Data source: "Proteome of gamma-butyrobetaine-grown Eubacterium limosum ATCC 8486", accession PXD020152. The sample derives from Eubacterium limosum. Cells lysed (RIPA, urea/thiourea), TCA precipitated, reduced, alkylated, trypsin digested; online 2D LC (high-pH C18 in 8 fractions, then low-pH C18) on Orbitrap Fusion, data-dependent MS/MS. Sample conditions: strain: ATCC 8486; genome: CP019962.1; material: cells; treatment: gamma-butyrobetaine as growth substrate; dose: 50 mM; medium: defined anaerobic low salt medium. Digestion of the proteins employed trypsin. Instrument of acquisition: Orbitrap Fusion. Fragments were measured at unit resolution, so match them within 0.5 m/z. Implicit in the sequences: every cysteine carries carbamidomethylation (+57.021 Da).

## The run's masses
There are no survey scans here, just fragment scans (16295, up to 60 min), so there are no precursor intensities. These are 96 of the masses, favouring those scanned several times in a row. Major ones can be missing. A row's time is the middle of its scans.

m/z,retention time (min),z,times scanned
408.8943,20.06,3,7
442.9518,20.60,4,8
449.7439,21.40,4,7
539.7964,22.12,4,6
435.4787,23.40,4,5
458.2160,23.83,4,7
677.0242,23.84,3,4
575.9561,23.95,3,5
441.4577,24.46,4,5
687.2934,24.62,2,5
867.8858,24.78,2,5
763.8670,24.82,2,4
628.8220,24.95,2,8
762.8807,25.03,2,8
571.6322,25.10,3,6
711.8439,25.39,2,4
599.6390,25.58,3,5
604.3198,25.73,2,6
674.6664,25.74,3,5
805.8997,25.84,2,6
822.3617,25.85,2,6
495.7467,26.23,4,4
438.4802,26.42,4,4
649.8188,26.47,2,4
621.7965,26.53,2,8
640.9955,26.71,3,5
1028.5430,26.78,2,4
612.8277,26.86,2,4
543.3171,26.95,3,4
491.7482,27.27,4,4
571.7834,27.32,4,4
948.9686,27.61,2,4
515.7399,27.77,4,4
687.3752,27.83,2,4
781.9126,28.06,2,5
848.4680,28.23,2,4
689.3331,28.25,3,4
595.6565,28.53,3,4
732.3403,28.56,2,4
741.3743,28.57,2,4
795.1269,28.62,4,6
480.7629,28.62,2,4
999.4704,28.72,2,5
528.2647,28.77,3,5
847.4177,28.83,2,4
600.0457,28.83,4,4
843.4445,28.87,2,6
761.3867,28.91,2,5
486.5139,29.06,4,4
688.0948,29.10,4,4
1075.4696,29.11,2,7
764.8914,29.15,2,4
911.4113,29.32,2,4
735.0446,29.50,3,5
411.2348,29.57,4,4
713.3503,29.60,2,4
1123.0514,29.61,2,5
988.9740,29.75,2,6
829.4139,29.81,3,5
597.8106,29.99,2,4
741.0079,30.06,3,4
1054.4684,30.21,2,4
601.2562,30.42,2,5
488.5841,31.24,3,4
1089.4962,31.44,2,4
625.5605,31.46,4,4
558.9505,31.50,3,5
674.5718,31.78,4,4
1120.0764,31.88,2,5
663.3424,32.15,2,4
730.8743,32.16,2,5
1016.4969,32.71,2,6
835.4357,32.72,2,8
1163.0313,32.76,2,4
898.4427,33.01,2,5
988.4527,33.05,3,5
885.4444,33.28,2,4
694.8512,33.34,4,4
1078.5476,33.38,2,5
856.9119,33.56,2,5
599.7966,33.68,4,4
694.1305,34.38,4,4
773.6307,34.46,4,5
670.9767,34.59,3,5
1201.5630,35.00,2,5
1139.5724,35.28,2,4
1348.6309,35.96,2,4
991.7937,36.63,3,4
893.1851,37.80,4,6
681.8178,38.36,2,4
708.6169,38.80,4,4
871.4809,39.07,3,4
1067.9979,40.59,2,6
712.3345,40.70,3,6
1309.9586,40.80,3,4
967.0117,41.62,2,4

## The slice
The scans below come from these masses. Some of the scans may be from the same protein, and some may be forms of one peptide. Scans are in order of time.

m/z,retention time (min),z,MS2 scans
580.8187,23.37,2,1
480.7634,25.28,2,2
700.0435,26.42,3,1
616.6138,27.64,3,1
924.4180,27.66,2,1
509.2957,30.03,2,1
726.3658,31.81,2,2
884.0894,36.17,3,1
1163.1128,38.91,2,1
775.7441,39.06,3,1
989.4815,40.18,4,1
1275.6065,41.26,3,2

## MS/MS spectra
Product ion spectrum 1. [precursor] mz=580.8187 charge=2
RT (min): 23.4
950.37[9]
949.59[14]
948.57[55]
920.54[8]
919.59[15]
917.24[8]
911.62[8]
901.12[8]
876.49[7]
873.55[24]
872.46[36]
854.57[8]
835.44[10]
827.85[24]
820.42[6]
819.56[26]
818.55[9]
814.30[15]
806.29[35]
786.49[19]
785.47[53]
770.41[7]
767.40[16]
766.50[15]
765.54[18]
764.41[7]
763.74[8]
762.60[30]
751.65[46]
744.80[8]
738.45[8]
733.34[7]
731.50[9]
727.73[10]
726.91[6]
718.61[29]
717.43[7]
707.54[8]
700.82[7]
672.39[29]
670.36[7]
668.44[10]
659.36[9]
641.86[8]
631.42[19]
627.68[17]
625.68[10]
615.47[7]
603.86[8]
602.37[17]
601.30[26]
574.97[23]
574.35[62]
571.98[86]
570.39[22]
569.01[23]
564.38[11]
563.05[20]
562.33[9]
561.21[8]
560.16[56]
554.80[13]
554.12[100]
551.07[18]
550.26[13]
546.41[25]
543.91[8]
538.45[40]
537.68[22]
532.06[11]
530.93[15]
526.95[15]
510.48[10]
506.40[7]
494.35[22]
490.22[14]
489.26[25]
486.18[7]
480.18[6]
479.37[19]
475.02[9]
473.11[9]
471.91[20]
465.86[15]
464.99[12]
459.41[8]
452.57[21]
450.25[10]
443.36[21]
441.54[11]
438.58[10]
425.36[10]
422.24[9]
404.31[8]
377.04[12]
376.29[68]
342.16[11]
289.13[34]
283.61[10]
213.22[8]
Assignment: VIETSAALSGGR
How sure: near certain, 99%
From: Histidine--tRNA ligase (hisS, A0ABT5USL3)
Annotated peaks: 289.13 y3 +GGR, 376.29 y4 +S, 489.26 y5 +L, 560.16 y6 +A, 631.42 y7 +A, 819.56 y9 +TS, 948.57 y10 +E, 213.22 b2 +VI, 342.16 b3 +E, 443.36 b4 +T, 601.30 b6 +SA, 672.39 b7 +A, 785.47 b8 +L, 872.46 b9 +S, 425.36 b4-H2O, 767.40 b8-H2O, 854.57 b9-H2O, 571.98 prec-H2O++, 561.21 y6 isotope, 786.49 b8 isotope, 820.42 y9 isotope, 873.55 b9 isotope, 949.59 y10 isotope

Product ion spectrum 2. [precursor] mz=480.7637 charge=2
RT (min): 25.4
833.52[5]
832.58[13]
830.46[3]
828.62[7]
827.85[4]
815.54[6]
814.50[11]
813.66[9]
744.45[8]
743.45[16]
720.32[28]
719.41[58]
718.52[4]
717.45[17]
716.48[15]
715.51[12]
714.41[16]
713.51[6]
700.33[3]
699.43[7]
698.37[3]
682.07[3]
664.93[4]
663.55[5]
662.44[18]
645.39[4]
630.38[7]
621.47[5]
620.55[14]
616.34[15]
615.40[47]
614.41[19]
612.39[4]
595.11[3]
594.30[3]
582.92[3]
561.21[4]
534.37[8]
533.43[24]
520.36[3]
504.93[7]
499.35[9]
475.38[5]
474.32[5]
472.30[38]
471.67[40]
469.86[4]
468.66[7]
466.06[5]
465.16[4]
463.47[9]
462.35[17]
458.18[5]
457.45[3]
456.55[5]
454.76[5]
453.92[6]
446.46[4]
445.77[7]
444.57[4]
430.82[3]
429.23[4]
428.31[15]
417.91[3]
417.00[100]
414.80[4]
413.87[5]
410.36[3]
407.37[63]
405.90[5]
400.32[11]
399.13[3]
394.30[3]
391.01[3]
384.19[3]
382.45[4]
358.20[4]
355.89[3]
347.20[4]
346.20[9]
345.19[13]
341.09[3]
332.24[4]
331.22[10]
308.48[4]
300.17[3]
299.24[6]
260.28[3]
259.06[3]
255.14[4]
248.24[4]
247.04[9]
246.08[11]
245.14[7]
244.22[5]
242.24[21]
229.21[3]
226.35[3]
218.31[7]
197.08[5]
Assignment: GALGEAMIAK
How sure: near certain, 99%
From: Formate/nitrite transporter family protein (PTZ04_13875, A0ABT5UQW3)
Annotated peaks: 218.31 y2 +AK, 331.22 y3 +I, 462.35 y4 +M, 533.43 y5 +A, 662.44 y6 +E, 719.41 y7 +G, 832.58 y8 +L, 417.00 y8++, 242.24 b3 +GAL, 299.24 b4 +G, 428.31 b5 +E, 499.35 b6 +A, 630.38 b7 +M, 743.45 b8 +I, 814.50 b9 +A, 645.39 y6-NH3, 410.36 b5-H2O, 612.39 b7-H2O, 400.32 a5, 471.67 prec-H2O++, 429.23 b5 isotope, 534.37 y5 isotope, 663.55 y6 isotope, 720.32 y7 isotope, 744.45 b8 isotope, 833.52 y8 isotope

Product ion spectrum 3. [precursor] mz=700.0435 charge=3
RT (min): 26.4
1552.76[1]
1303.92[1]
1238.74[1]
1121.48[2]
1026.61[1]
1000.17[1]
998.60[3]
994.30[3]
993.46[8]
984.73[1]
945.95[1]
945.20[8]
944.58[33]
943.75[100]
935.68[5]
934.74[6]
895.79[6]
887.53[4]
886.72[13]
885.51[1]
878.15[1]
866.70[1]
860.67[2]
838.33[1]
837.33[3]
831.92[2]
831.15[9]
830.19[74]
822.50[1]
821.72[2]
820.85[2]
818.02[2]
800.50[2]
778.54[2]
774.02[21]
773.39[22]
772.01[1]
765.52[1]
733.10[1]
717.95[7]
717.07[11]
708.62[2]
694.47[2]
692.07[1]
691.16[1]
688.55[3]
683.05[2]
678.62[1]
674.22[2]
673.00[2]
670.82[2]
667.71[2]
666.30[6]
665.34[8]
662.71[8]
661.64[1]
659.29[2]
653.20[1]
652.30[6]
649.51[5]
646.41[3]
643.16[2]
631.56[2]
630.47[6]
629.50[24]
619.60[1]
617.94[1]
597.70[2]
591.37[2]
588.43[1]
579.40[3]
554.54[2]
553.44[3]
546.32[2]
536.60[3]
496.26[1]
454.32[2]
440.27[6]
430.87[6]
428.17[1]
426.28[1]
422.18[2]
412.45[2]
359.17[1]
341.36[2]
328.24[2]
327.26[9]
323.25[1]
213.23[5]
Assignment: IVNILLEEQADKADENKR
How sure: near certain, 99%
From: Histidine--tRNA ligase (hisS, A0ABT5USL3)
Annotated peaks: 546.32 y4, 430.87 y7++ +KAD, 652.30 y11++, 717.07 y12++ +E, 773.39 y13++ +L, 830.19 y14++ +L, 886.72 y15++ +I, 943.75 y16++ +N, 629.50 y16+++, 662.71 y17+++ +V, 213.23 b2 +IV, 327.26 b3 +N, 440.27 b4 +I, 649.51 b6-NH3, 778.54 b7-NH3

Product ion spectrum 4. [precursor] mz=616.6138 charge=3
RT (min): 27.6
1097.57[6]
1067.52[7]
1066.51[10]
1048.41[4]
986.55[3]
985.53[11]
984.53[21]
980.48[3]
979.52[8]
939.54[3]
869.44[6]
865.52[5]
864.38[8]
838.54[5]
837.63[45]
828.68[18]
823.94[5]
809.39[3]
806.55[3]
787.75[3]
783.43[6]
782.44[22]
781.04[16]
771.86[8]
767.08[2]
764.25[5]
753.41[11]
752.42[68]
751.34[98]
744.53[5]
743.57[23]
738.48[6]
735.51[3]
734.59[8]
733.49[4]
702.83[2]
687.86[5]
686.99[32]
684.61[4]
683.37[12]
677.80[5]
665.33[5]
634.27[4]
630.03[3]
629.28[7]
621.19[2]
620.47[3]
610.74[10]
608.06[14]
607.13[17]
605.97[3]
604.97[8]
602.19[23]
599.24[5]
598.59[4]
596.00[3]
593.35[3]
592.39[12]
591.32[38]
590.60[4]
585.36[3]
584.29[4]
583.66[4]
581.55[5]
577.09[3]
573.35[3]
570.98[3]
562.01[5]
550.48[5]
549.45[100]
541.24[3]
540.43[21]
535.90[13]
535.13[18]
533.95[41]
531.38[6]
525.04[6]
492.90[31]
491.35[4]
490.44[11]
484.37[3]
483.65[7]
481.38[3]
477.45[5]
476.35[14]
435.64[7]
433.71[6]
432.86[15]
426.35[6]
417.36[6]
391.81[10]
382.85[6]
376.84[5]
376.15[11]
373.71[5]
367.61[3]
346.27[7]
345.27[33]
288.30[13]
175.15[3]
Assignment: VHEESTVSDLCDMGLR
How sure: near certain, 99%
From: Histidine--tRNA ligase (hisS, A0ABT5USL3)
Annotated peaks: 175.15 y1 +R, 288.30 y2 +L, 345.27 y3 +G, 476.35 y4 +M, 591.32 y5 +D, 751.34 y6 +C, 376.15 y6++, 864.38 y7 +L, 432.86 y7++, 979.52 y8 +D, 490.44 y8++, 1066.51 y9 +S, 533.95 y9++, 806.55 y14++, 683.37 b6, 782.44 b7 +V, 391.81 b7++, 869.44 b8 +S, 984.53 b9 +D, 492.90 b9++, 1097.57 b10 +L, 549.45 b10++, 686.99 b12++ +CD, 781.04 b14++ +MG, 837.63 b15++ +L, 573.35 y5-H2O, 665.33 b6-H2O, 540.43 b10-H2O++, 743.57 b13-H2O++, 828.68 b15-H2O++, 610.74 prec-H2O+++, 477.45 y4 isotope, 592.39 y5 isotope, 783.43 b7 isotope, 865.52 y7 isotope, 980.48 y8 isotope, 985.53 b9 isotope, 1067.52 y9 isotope

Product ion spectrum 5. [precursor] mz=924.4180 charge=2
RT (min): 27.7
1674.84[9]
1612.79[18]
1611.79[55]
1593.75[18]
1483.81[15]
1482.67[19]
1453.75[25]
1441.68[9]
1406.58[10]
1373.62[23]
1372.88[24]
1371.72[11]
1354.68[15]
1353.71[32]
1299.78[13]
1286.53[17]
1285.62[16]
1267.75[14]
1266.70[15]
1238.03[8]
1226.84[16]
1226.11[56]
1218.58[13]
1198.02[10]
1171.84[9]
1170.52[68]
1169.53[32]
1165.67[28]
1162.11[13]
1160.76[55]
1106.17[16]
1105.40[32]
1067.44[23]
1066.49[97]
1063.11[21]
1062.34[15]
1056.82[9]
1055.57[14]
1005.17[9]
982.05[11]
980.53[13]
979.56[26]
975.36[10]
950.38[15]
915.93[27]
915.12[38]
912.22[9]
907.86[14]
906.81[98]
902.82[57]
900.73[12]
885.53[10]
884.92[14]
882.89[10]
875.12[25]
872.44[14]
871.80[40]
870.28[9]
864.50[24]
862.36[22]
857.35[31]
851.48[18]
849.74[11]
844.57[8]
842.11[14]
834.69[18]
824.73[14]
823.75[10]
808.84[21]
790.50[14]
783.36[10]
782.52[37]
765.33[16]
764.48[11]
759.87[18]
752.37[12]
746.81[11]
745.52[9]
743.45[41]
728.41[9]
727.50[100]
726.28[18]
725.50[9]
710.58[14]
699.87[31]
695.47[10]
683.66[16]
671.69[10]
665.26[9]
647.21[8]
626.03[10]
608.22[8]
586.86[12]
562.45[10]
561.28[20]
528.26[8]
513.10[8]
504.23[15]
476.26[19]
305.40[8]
Same neutral mass as scan 4, at another charge and at about the same time. Shared peaks include that scan's b7, y4, y7, y8 and y9.
Assignment: VHEESTVSDLCDMGLR
How sure: near certain, 99%
From: Histidine--tRNA ligase (hisS, A0ABT5USL3)
Annotated peaks: 476.26 y4, 864.50 y7 +LCD, 979.56 y8 +D, 1066.49 y9 +S, 1165.67 y10 +V, 1266.70 y11 +T, 1353.71 y12 +S, 1482.67 y13 +E, 1611.79 y14 +E, 875.12 y15++ +H, 782.52 b7, 1593.75 y14-H2O, 764.48 b7-H2O, 851.48 b8-H2O, 915.12 prec-H2O++, 783.36 b7 isotope, 980.53 y8 isotope, 1067.44 y9 isotope, 1267.75 y11 isotope, 1483.81 y13 isotope, 1612.79 y14 isotope

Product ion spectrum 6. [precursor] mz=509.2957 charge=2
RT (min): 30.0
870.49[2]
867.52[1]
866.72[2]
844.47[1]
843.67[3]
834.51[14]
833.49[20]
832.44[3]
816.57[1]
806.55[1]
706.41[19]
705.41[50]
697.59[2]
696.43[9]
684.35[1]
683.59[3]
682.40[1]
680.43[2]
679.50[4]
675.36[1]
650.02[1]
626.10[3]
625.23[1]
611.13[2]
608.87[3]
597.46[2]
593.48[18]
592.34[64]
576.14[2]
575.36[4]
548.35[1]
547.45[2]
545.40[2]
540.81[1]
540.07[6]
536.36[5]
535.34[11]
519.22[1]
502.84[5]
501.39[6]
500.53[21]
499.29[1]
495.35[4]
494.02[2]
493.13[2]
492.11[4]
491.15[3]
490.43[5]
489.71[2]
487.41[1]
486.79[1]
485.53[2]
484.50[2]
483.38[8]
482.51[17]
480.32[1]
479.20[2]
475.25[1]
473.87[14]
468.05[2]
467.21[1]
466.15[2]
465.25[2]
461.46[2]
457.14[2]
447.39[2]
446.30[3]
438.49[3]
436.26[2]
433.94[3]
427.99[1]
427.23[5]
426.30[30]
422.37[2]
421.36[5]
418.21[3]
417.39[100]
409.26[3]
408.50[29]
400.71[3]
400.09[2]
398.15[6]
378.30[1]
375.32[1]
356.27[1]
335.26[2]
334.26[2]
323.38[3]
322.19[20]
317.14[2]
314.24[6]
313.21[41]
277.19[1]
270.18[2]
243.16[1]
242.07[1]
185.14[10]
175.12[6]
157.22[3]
Assignment: AIQIGNVFR
How sure: near certain, 99%
From: Histidine--tRNA ligase (hisS, A0ABT5USL3)
Annotated peaks: 175.12 y1 +R, 322.19 y2 +F, 421.36 y3 +V, 535.34 y4 +N, 592.34 y5 +G, 705.41 y6 +I, 833.49 y7 +Q, 417.39 y7++, 473.87 y8++ +I, 185.14 b2 +AI, 313.21 b3 +Q, 426.30 b4 +I, 696.43 b7 +GNV, 575.36 y5-NH3, 500.53 prec-H2O++, 422.37 y3 isotope, 427.23 b4 isotope, 536.36 y4 isotope, 593.48 y5 isotope, 697.59 b7 isotope, 706.41 y6 isotope

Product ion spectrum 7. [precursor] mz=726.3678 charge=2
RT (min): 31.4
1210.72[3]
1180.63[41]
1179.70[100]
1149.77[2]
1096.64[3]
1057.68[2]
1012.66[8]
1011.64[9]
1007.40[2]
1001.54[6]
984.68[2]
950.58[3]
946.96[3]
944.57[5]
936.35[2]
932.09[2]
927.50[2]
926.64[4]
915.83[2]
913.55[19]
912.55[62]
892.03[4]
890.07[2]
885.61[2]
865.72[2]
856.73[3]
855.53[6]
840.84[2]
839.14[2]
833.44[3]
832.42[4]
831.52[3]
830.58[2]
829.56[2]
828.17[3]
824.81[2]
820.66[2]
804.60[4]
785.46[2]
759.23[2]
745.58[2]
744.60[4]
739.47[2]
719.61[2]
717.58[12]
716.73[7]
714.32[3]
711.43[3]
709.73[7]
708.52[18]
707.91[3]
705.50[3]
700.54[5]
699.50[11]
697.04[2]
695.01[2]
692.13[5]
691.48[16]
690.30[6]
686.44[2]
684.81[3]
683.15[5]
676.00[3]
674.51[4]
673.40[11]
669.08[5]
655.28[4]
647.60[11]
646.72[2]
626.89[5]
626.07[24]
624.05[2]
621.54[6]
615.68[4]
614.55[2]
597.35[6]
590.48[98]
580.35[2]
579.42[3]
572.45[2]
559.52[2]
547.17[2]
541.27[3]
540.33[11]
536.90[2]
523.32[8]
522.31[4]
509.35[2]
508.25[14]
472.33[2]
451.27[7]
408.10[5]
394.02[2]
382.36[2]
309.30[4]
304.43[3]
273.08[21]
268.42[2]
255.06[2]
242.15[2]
Assignment: NSAPAVGFSIGFER
How sure: near certain, 99%
From: Histidine--tRNA ligase (hisS, A0ABT5USL3)
Annotated peaks: 451.27 y3 +FER, 508.25 y4 +G, 621.54 y5 +I, 708.52 y6 +S, 855.53 y7 +F, 912.55 y8 +G, 1011.64 y9 +V, 1179.70 y11 +PA, 590.48 y11++, 626.07 y12++ +A, 273.08 b3 +NSA, 540.33 b6 +PAV, 597.35 b7 +G, 831.52 b9 +FS, 944.57 b10 +I, 1001.54 b11 +G, 691.48 y6-NH3, 522.31 b6-H2O, 523.32 b6-NH3, 579.42 b7-H2O, 926.64 b10-H2O, 717.58 prec-H2O++, 509.35 y4 isotope, 541.27 b6 isotope, 856.73 y7 isotope, 913.55 y8 isotope, 1180.63 y11 isotope

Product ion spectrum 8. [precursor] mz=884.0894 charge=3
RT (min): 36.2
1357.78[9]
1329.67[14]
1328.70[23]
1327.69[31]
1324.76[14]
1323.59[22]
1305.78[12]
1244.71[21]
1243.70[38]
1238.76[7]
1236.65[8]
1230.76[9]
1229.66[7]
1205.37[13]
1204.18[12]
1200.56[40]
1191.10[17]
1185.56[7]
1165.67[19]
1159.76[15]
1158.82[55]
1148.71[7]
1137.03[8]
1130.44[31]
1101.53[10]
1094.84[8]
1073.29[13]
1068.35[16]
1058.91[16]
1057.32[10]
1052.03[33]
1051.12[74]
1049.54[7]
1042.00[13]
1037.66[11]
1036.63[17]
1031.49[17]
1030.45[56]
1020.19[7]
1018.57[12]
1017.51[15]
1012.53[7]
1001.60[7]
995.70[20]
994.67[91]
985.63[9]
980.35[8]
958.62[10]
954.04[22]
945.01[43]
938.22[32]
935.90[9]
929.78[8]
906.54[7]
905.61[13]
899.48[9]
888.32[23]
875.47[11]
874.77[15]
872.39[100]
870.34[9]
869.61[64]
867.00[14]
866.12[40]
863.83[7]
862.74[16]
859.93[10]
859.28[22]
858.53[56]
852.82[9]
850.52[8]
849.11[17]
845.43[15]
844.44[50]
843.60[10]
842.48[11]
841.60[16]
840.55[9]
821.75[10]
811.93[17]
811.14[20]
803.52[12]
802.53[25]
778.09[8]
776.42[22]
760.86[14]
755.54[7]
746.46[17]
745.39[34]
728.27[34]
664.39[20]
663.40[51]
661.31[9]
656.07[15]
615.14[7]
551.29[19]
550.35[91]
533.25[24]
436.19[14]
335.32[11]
Assignment: QCDIDIIGDPTVSAEMELINTTSK
How sure: near certain, 99%
From: Histidine--tRNA ligase (hisS, A0ABT5USL3)
Annotated peaks: 335.32 y3 +TSK, 436.19 y4 +T, 550.35 y5 +N, 663.40 y6 +I, 776.42 y7 +L, 905.61 y8 +E, 1036.63 y9 +M, 1165.67 y10 +E, 1236.65 y11 +A, 811.14 y15++, 745.39 b6, 858.53 b7 +I, 1030.45 b9 +GD, 1327.69 b12 +PTV, 938.22 b17++, 994.67 b18++ +L, 1051.12 b19++ +I, 1158.82 b21++ +NT, 1148.71 y10-NH3, 1012.53 b9-H2O, 985.63 b18-H2O++, 1243.70 b23-H2O++, 551.29 y5 isotope, 746.46 b6 isotope, 906.54 y8 isotope, 1031.49 b9 isotope, 1037.66 y9 isotope, 1328.70 b12 isotope

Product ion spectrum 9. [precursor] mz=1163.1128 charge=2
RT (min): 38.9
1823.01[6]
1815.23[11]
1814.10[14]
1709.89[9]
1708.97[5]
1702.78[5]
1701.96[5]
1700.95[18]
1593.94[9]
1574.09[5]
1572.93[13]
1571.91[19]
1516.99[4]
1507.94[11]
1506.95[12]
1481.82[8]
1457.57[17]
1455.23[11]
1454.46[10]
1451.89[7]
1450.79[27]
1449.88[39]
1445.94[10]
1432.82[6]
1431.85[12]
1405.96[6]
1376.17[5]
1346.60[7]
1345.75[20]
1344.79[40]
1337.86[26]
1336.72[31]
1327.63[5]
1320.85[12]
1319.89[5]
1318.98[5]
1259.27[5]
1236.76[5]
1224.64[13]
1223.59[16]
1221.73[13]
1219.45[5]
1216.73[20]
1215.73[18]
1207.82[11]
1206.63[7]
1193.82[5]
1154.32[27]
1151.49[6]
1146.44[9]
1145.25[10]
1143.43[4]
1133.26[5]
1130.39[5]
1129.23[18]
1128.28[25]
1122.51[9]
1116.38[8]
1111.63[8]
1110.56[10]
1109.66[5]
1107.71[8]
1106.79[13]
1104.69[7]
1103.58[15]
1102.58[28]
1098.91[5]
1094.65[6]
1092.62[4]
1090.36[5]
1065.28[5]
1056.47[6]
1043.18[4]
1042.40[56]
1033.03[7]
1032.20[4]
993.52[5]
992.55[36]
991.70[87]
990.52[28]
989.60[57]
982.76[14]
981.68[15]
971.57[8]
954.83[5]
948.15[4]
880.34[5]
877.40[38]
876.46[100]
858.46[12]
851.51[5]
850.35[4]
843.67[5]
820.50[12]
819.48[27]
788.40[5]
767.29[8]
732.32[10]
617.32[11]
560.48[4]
Assignment: IETPALENIELLLGSDGGENLK
How sure: near certain, 99%
From: Histidine--tRNA ligase (hisS, A0ABT5USL3)
Annotated peaks: 560.48 y5, 617.32 y6 +G, 732.32 y7 +D, 819.48 y8 +S, 876.46 y9 +G, 989.60 y10 +L, 1102.58 y11 +L, 1215.73 y12 +L, 1344.79 y13 +E, 1571.91 y15 +NI, 1700.95 y16 +E, 1814.10 y17 +L, 991.70 y19++ +PA, 1042.40 y20++ +T, 1106.79 y21++ +E, 981.68 b9, 1110.56 b10 +E, 1223.59 b11 +L, 1336.72 b12 +L, 1449.88 b13 +L, 1506.95 b14 +G, 1593.94 b15 +S, 1708.97 b16 +D, 1823.01 b18 +GG, 858.46 y9-H2O, 971.57 y10-H2O, 851.51 b8-NH3, 1092.62 b10-H2O, 1206.63 b11-NH3, 1319.89 b12-NH3, 1431.85 b13-H2O, 1154.32 prec-H2O++, 820.50 y8 isotope, 877.40 y9 isotope, 990.52 y10 isotope, 1103.58 y11 isotope, 1111.63 b10 isotope, 1224.64 b11 isotope, 1337.86 b12 isotope, 1345.75 y13 isotope, 1450.79 b13 isotope, 1507.94 b14 isotope, 1572.93 y15 isotope, 1701.96 y16 isotope, 1815.23 y17 isotope

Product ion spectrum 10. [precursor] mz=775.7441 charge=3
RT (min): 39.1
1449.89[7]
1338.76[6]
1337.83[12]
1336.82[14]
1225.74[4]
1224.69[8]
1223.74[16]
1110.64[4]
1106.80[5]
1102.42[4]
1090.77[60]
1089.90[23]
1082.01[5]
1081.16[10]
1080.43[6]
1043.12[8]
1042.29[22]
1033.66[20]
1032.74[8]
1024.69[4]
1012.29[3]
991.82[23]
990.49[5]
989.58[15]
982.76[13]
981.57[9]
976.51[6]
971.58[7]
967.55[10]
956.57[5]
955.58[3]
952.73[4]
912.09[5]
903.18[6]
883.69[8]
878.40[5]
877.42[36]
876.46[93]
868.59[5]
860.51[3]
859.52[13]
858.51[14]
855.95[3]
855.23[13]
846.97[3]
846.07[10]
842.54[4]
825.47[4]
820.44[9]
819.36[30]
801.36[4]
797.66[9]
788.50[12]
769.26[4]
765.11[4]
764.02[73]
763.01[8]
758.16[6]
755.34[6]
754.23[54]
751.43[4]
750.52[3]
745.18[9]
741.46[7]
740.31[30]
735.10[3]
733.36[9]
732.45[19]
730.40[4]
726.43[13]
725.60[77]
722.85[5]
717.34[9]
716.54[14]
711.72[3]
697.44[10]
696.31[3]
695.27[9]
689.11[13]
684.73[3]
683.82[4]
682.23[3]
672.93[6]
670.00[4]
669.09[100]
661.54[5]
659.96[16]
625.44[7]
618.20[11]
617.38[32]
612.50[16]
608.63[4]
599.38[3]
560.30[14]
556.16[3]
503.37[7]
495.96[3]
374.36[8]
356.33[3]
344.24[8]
The same neutral mass as scan 9, in a different charge state and at about the same time. Shared peaks include scan 9's y6, y7, y8, y9, y10, y19++, y20++ and y21++.
Assignment: IETPALENIELLLGSDGGENLK
How sure: near certain, 99%
From: Histidine--tRNA ligase (hisS, A0ABT5USL3)
Annotated peaks: 374.36 y3 +NLK, 503.37 y4 +E, 560.30 y5 +G, 617.38 y6 +G, 732.45 y7 +D, 819.36 y8 +S, 876.46 y9 +G, 989.58 y10 +L, 608.63 y12++ +LL, 672.93 y13++ +E, 991.82 y19++, 1042.29 y20++ +T, 1106.80 y21++ +E, 344.24 b3 +IET, 625.44 b6 +PAL, 868.59 b8 +EN, 981.57 b9 +I, 1110.64 b10 +E, 1223.74 b11 +L, 612.50 b11++, 1336.82 b12 +L, 669.09 b12++, 1449.89 b13 +L, 725.60 b13++, 754.23 b14++ +G, 797.66 b15++ +S, 855.23 b16++ +D, 883.69 b17++ +G, 912.09 b18++ +G, 976.51 b19++ +E, 858.51 y9-H2O, 971.58 y10-H2O, 982.76 y19-H2O++, 659.96 b12-H2O++, 716.54 b13-H2O++, 745.18 b14-H2O++, 788.50 b15-H2O++, 846.07 b16-H2O++, 967.55 b19-H2O++, 1081.16 b21-H2O++, 618.20 y6 isotope, 733.36 y7 isotope, 820.44 y8 isotope, 877.42 y9 isotope, 990.49 y10 isotope, 1224.69 b11 isotope, 1337.83 b12 isotope

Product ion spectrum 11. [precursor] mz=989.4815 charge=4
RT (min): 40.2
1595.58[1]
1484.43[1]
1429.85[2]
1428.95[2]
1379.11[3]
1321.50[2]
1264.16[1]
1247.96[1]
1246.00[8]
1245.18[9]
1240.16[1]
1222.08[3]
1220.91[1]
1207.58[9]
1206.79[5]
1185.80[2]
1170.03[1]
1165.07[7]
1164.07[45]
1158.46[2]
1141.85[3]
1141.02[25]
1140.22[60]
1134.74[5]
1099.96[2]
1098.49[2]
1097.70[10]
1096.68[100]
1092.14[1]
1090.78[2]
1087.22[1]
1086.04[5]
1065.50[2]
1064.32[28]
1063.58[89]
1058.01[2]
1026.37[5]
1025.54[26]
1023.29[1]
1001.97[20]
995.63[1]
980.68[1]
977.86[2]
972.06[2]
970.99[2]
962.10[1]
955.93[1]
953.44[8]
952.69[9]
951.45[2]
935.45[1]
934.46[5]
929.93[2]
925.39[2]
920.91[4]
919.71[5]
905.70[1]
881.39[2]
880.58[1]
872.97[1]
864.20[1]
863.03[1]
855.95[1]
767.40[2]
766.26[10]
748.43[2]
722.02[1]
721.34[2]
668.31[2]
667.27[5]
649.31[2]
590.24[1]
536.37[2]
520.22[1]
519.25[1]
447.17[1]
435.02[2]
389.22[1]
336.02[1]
Assignment: GYDEAMVNAFVDEAATVTLDNIGDKVDEPEAVADLKK isolated at M+2
How sure: very likely, 95%
From: Histidine--tRNA ligase (hisS, A0ABT5USL3)
Annotated peaks: 1086.04 y20++, 1379.11 y26++, 919.71 y26+++, 1001.97 y28+++ +FV, 1025.54 y29+++ +A, 1063.58 y30+++ +N, 1096.68 y31+++ +V, 1140.22 y32+++ +M, 1164.07 y33+++ +A, 1206.79 y34+++ +E, 1245.18 y35+++ +D, 536.37 b5, 667.27 b6 +M, 766.26 b7 +V, 951.45 b9 +NA, 953.44 y9-NH3, 649.31 b6-H2O, 748.43 b7-H2O, 952.69 y27+++ or y9-H2O, 668.31 b6 isotope, 767.40 b7 isotope

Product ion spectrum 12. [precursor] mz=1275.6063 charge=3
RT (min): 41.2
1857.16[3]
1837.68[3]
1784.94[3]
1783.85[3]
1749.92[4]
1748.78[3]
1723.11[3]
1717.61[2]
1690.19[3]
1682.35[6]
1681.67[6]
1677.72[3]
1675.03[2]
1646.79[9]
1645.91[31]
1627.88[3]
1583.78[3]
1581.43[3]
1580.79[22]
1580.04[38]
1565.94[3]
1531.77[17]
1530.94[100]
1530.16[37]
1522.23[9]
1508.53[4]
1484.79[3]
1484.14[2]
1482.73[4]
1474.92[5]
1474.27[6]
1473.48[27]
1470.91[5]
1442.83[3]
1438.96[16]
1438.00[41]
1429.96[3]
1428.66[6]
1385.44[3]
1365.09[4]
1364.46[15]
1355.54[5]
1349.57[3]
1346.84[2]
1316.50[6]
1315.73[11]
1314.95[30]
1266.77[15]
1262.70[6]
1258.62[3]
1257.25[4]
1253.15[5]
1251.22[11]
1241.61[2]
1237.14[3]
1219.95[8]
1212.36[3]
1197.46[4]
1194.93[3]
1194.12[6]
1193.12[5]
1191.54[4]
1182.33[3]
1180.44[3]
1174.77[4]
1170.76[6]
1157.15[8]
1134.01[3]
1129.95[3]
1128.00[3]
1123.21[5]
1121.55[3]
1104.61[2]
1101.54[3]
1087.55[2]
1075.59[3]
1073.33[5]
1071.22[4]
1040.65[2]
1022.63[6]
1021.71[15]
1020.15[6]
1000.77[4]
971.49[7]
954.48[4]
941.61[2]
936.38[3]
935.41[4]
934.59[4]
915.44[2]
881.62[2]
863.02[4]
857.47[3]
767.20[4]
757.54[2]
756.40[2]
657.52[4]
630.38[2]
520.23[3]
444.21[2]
Assignment: GYDEAMVNAFVDEAATVTLDNIGDKVDEPEAVADLK
How sure: very likely, 90%
From: Histidine--tRNA ligase (hisS, A0ABT5USL3)
Annotated peaks: 971.49 y9, 1021.71 y19++, 1071.22 y20++ +V, 1157.15 y22++ +AT, 1314.95 y25++ +DEA, 1364.46 y26++ +V, 1438.00 y27++ +F, 1473.48 y28++ +A, 1530.16 y29++ +N, 1580.04 y30++ +V, 1197.46 b11, 1583.78 b15, 1783.85 b17 +TV, 954.48 y9-NH3, 1522.23 y29-NH3++, 1784.94 b17 isotope

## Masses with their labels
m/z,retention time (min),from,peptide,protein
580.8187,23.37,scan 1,VIETSAALSGGR,hisS
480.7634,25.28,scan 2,GALGEAMIAK,Formate/nitrite transporter family protein (A0ABT5UQW3)
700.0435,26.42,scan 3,IVNILLEEQADKADENKR,hisS
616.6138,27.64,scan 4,VHEESTVSDLCDMGLR,hisS
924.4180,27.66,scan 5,VHEESTVSDLCDMGLR,hisS
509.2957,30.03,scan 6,AIQIGNVFR,hisS
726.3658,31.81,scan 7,NSAPAVGFSIGFER,hisS
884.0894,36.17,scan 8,QCDIDIIGDPTVSAEMELINTTSK,hisS
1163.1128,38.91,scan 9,IETPALENIELLLGSDGGENLK,hisS
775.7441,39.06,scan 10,IETPALENIELLLGSDGGENLK,hisS
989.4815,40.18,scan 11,GYDEAMVNAFVDEAATVTLDNIGDKVDEPEAVADLKK isolated at M+2,hisS
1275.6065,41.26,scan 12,GYDEAMVNAFVDEAATVTLDNIGDKVDEPEAVADLK,hisS

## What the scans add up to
- Scans 1, 3, 4, 5, 6, 7, 8, 9, 10, 11 and 12: 9 peptides of Histidine--tRNA ligase (hisS, A0ABT5USL3). These scans cover residues 43-64, 78-93, 117-125, 139-162, 222-270 and 318-349 of its 414 residues.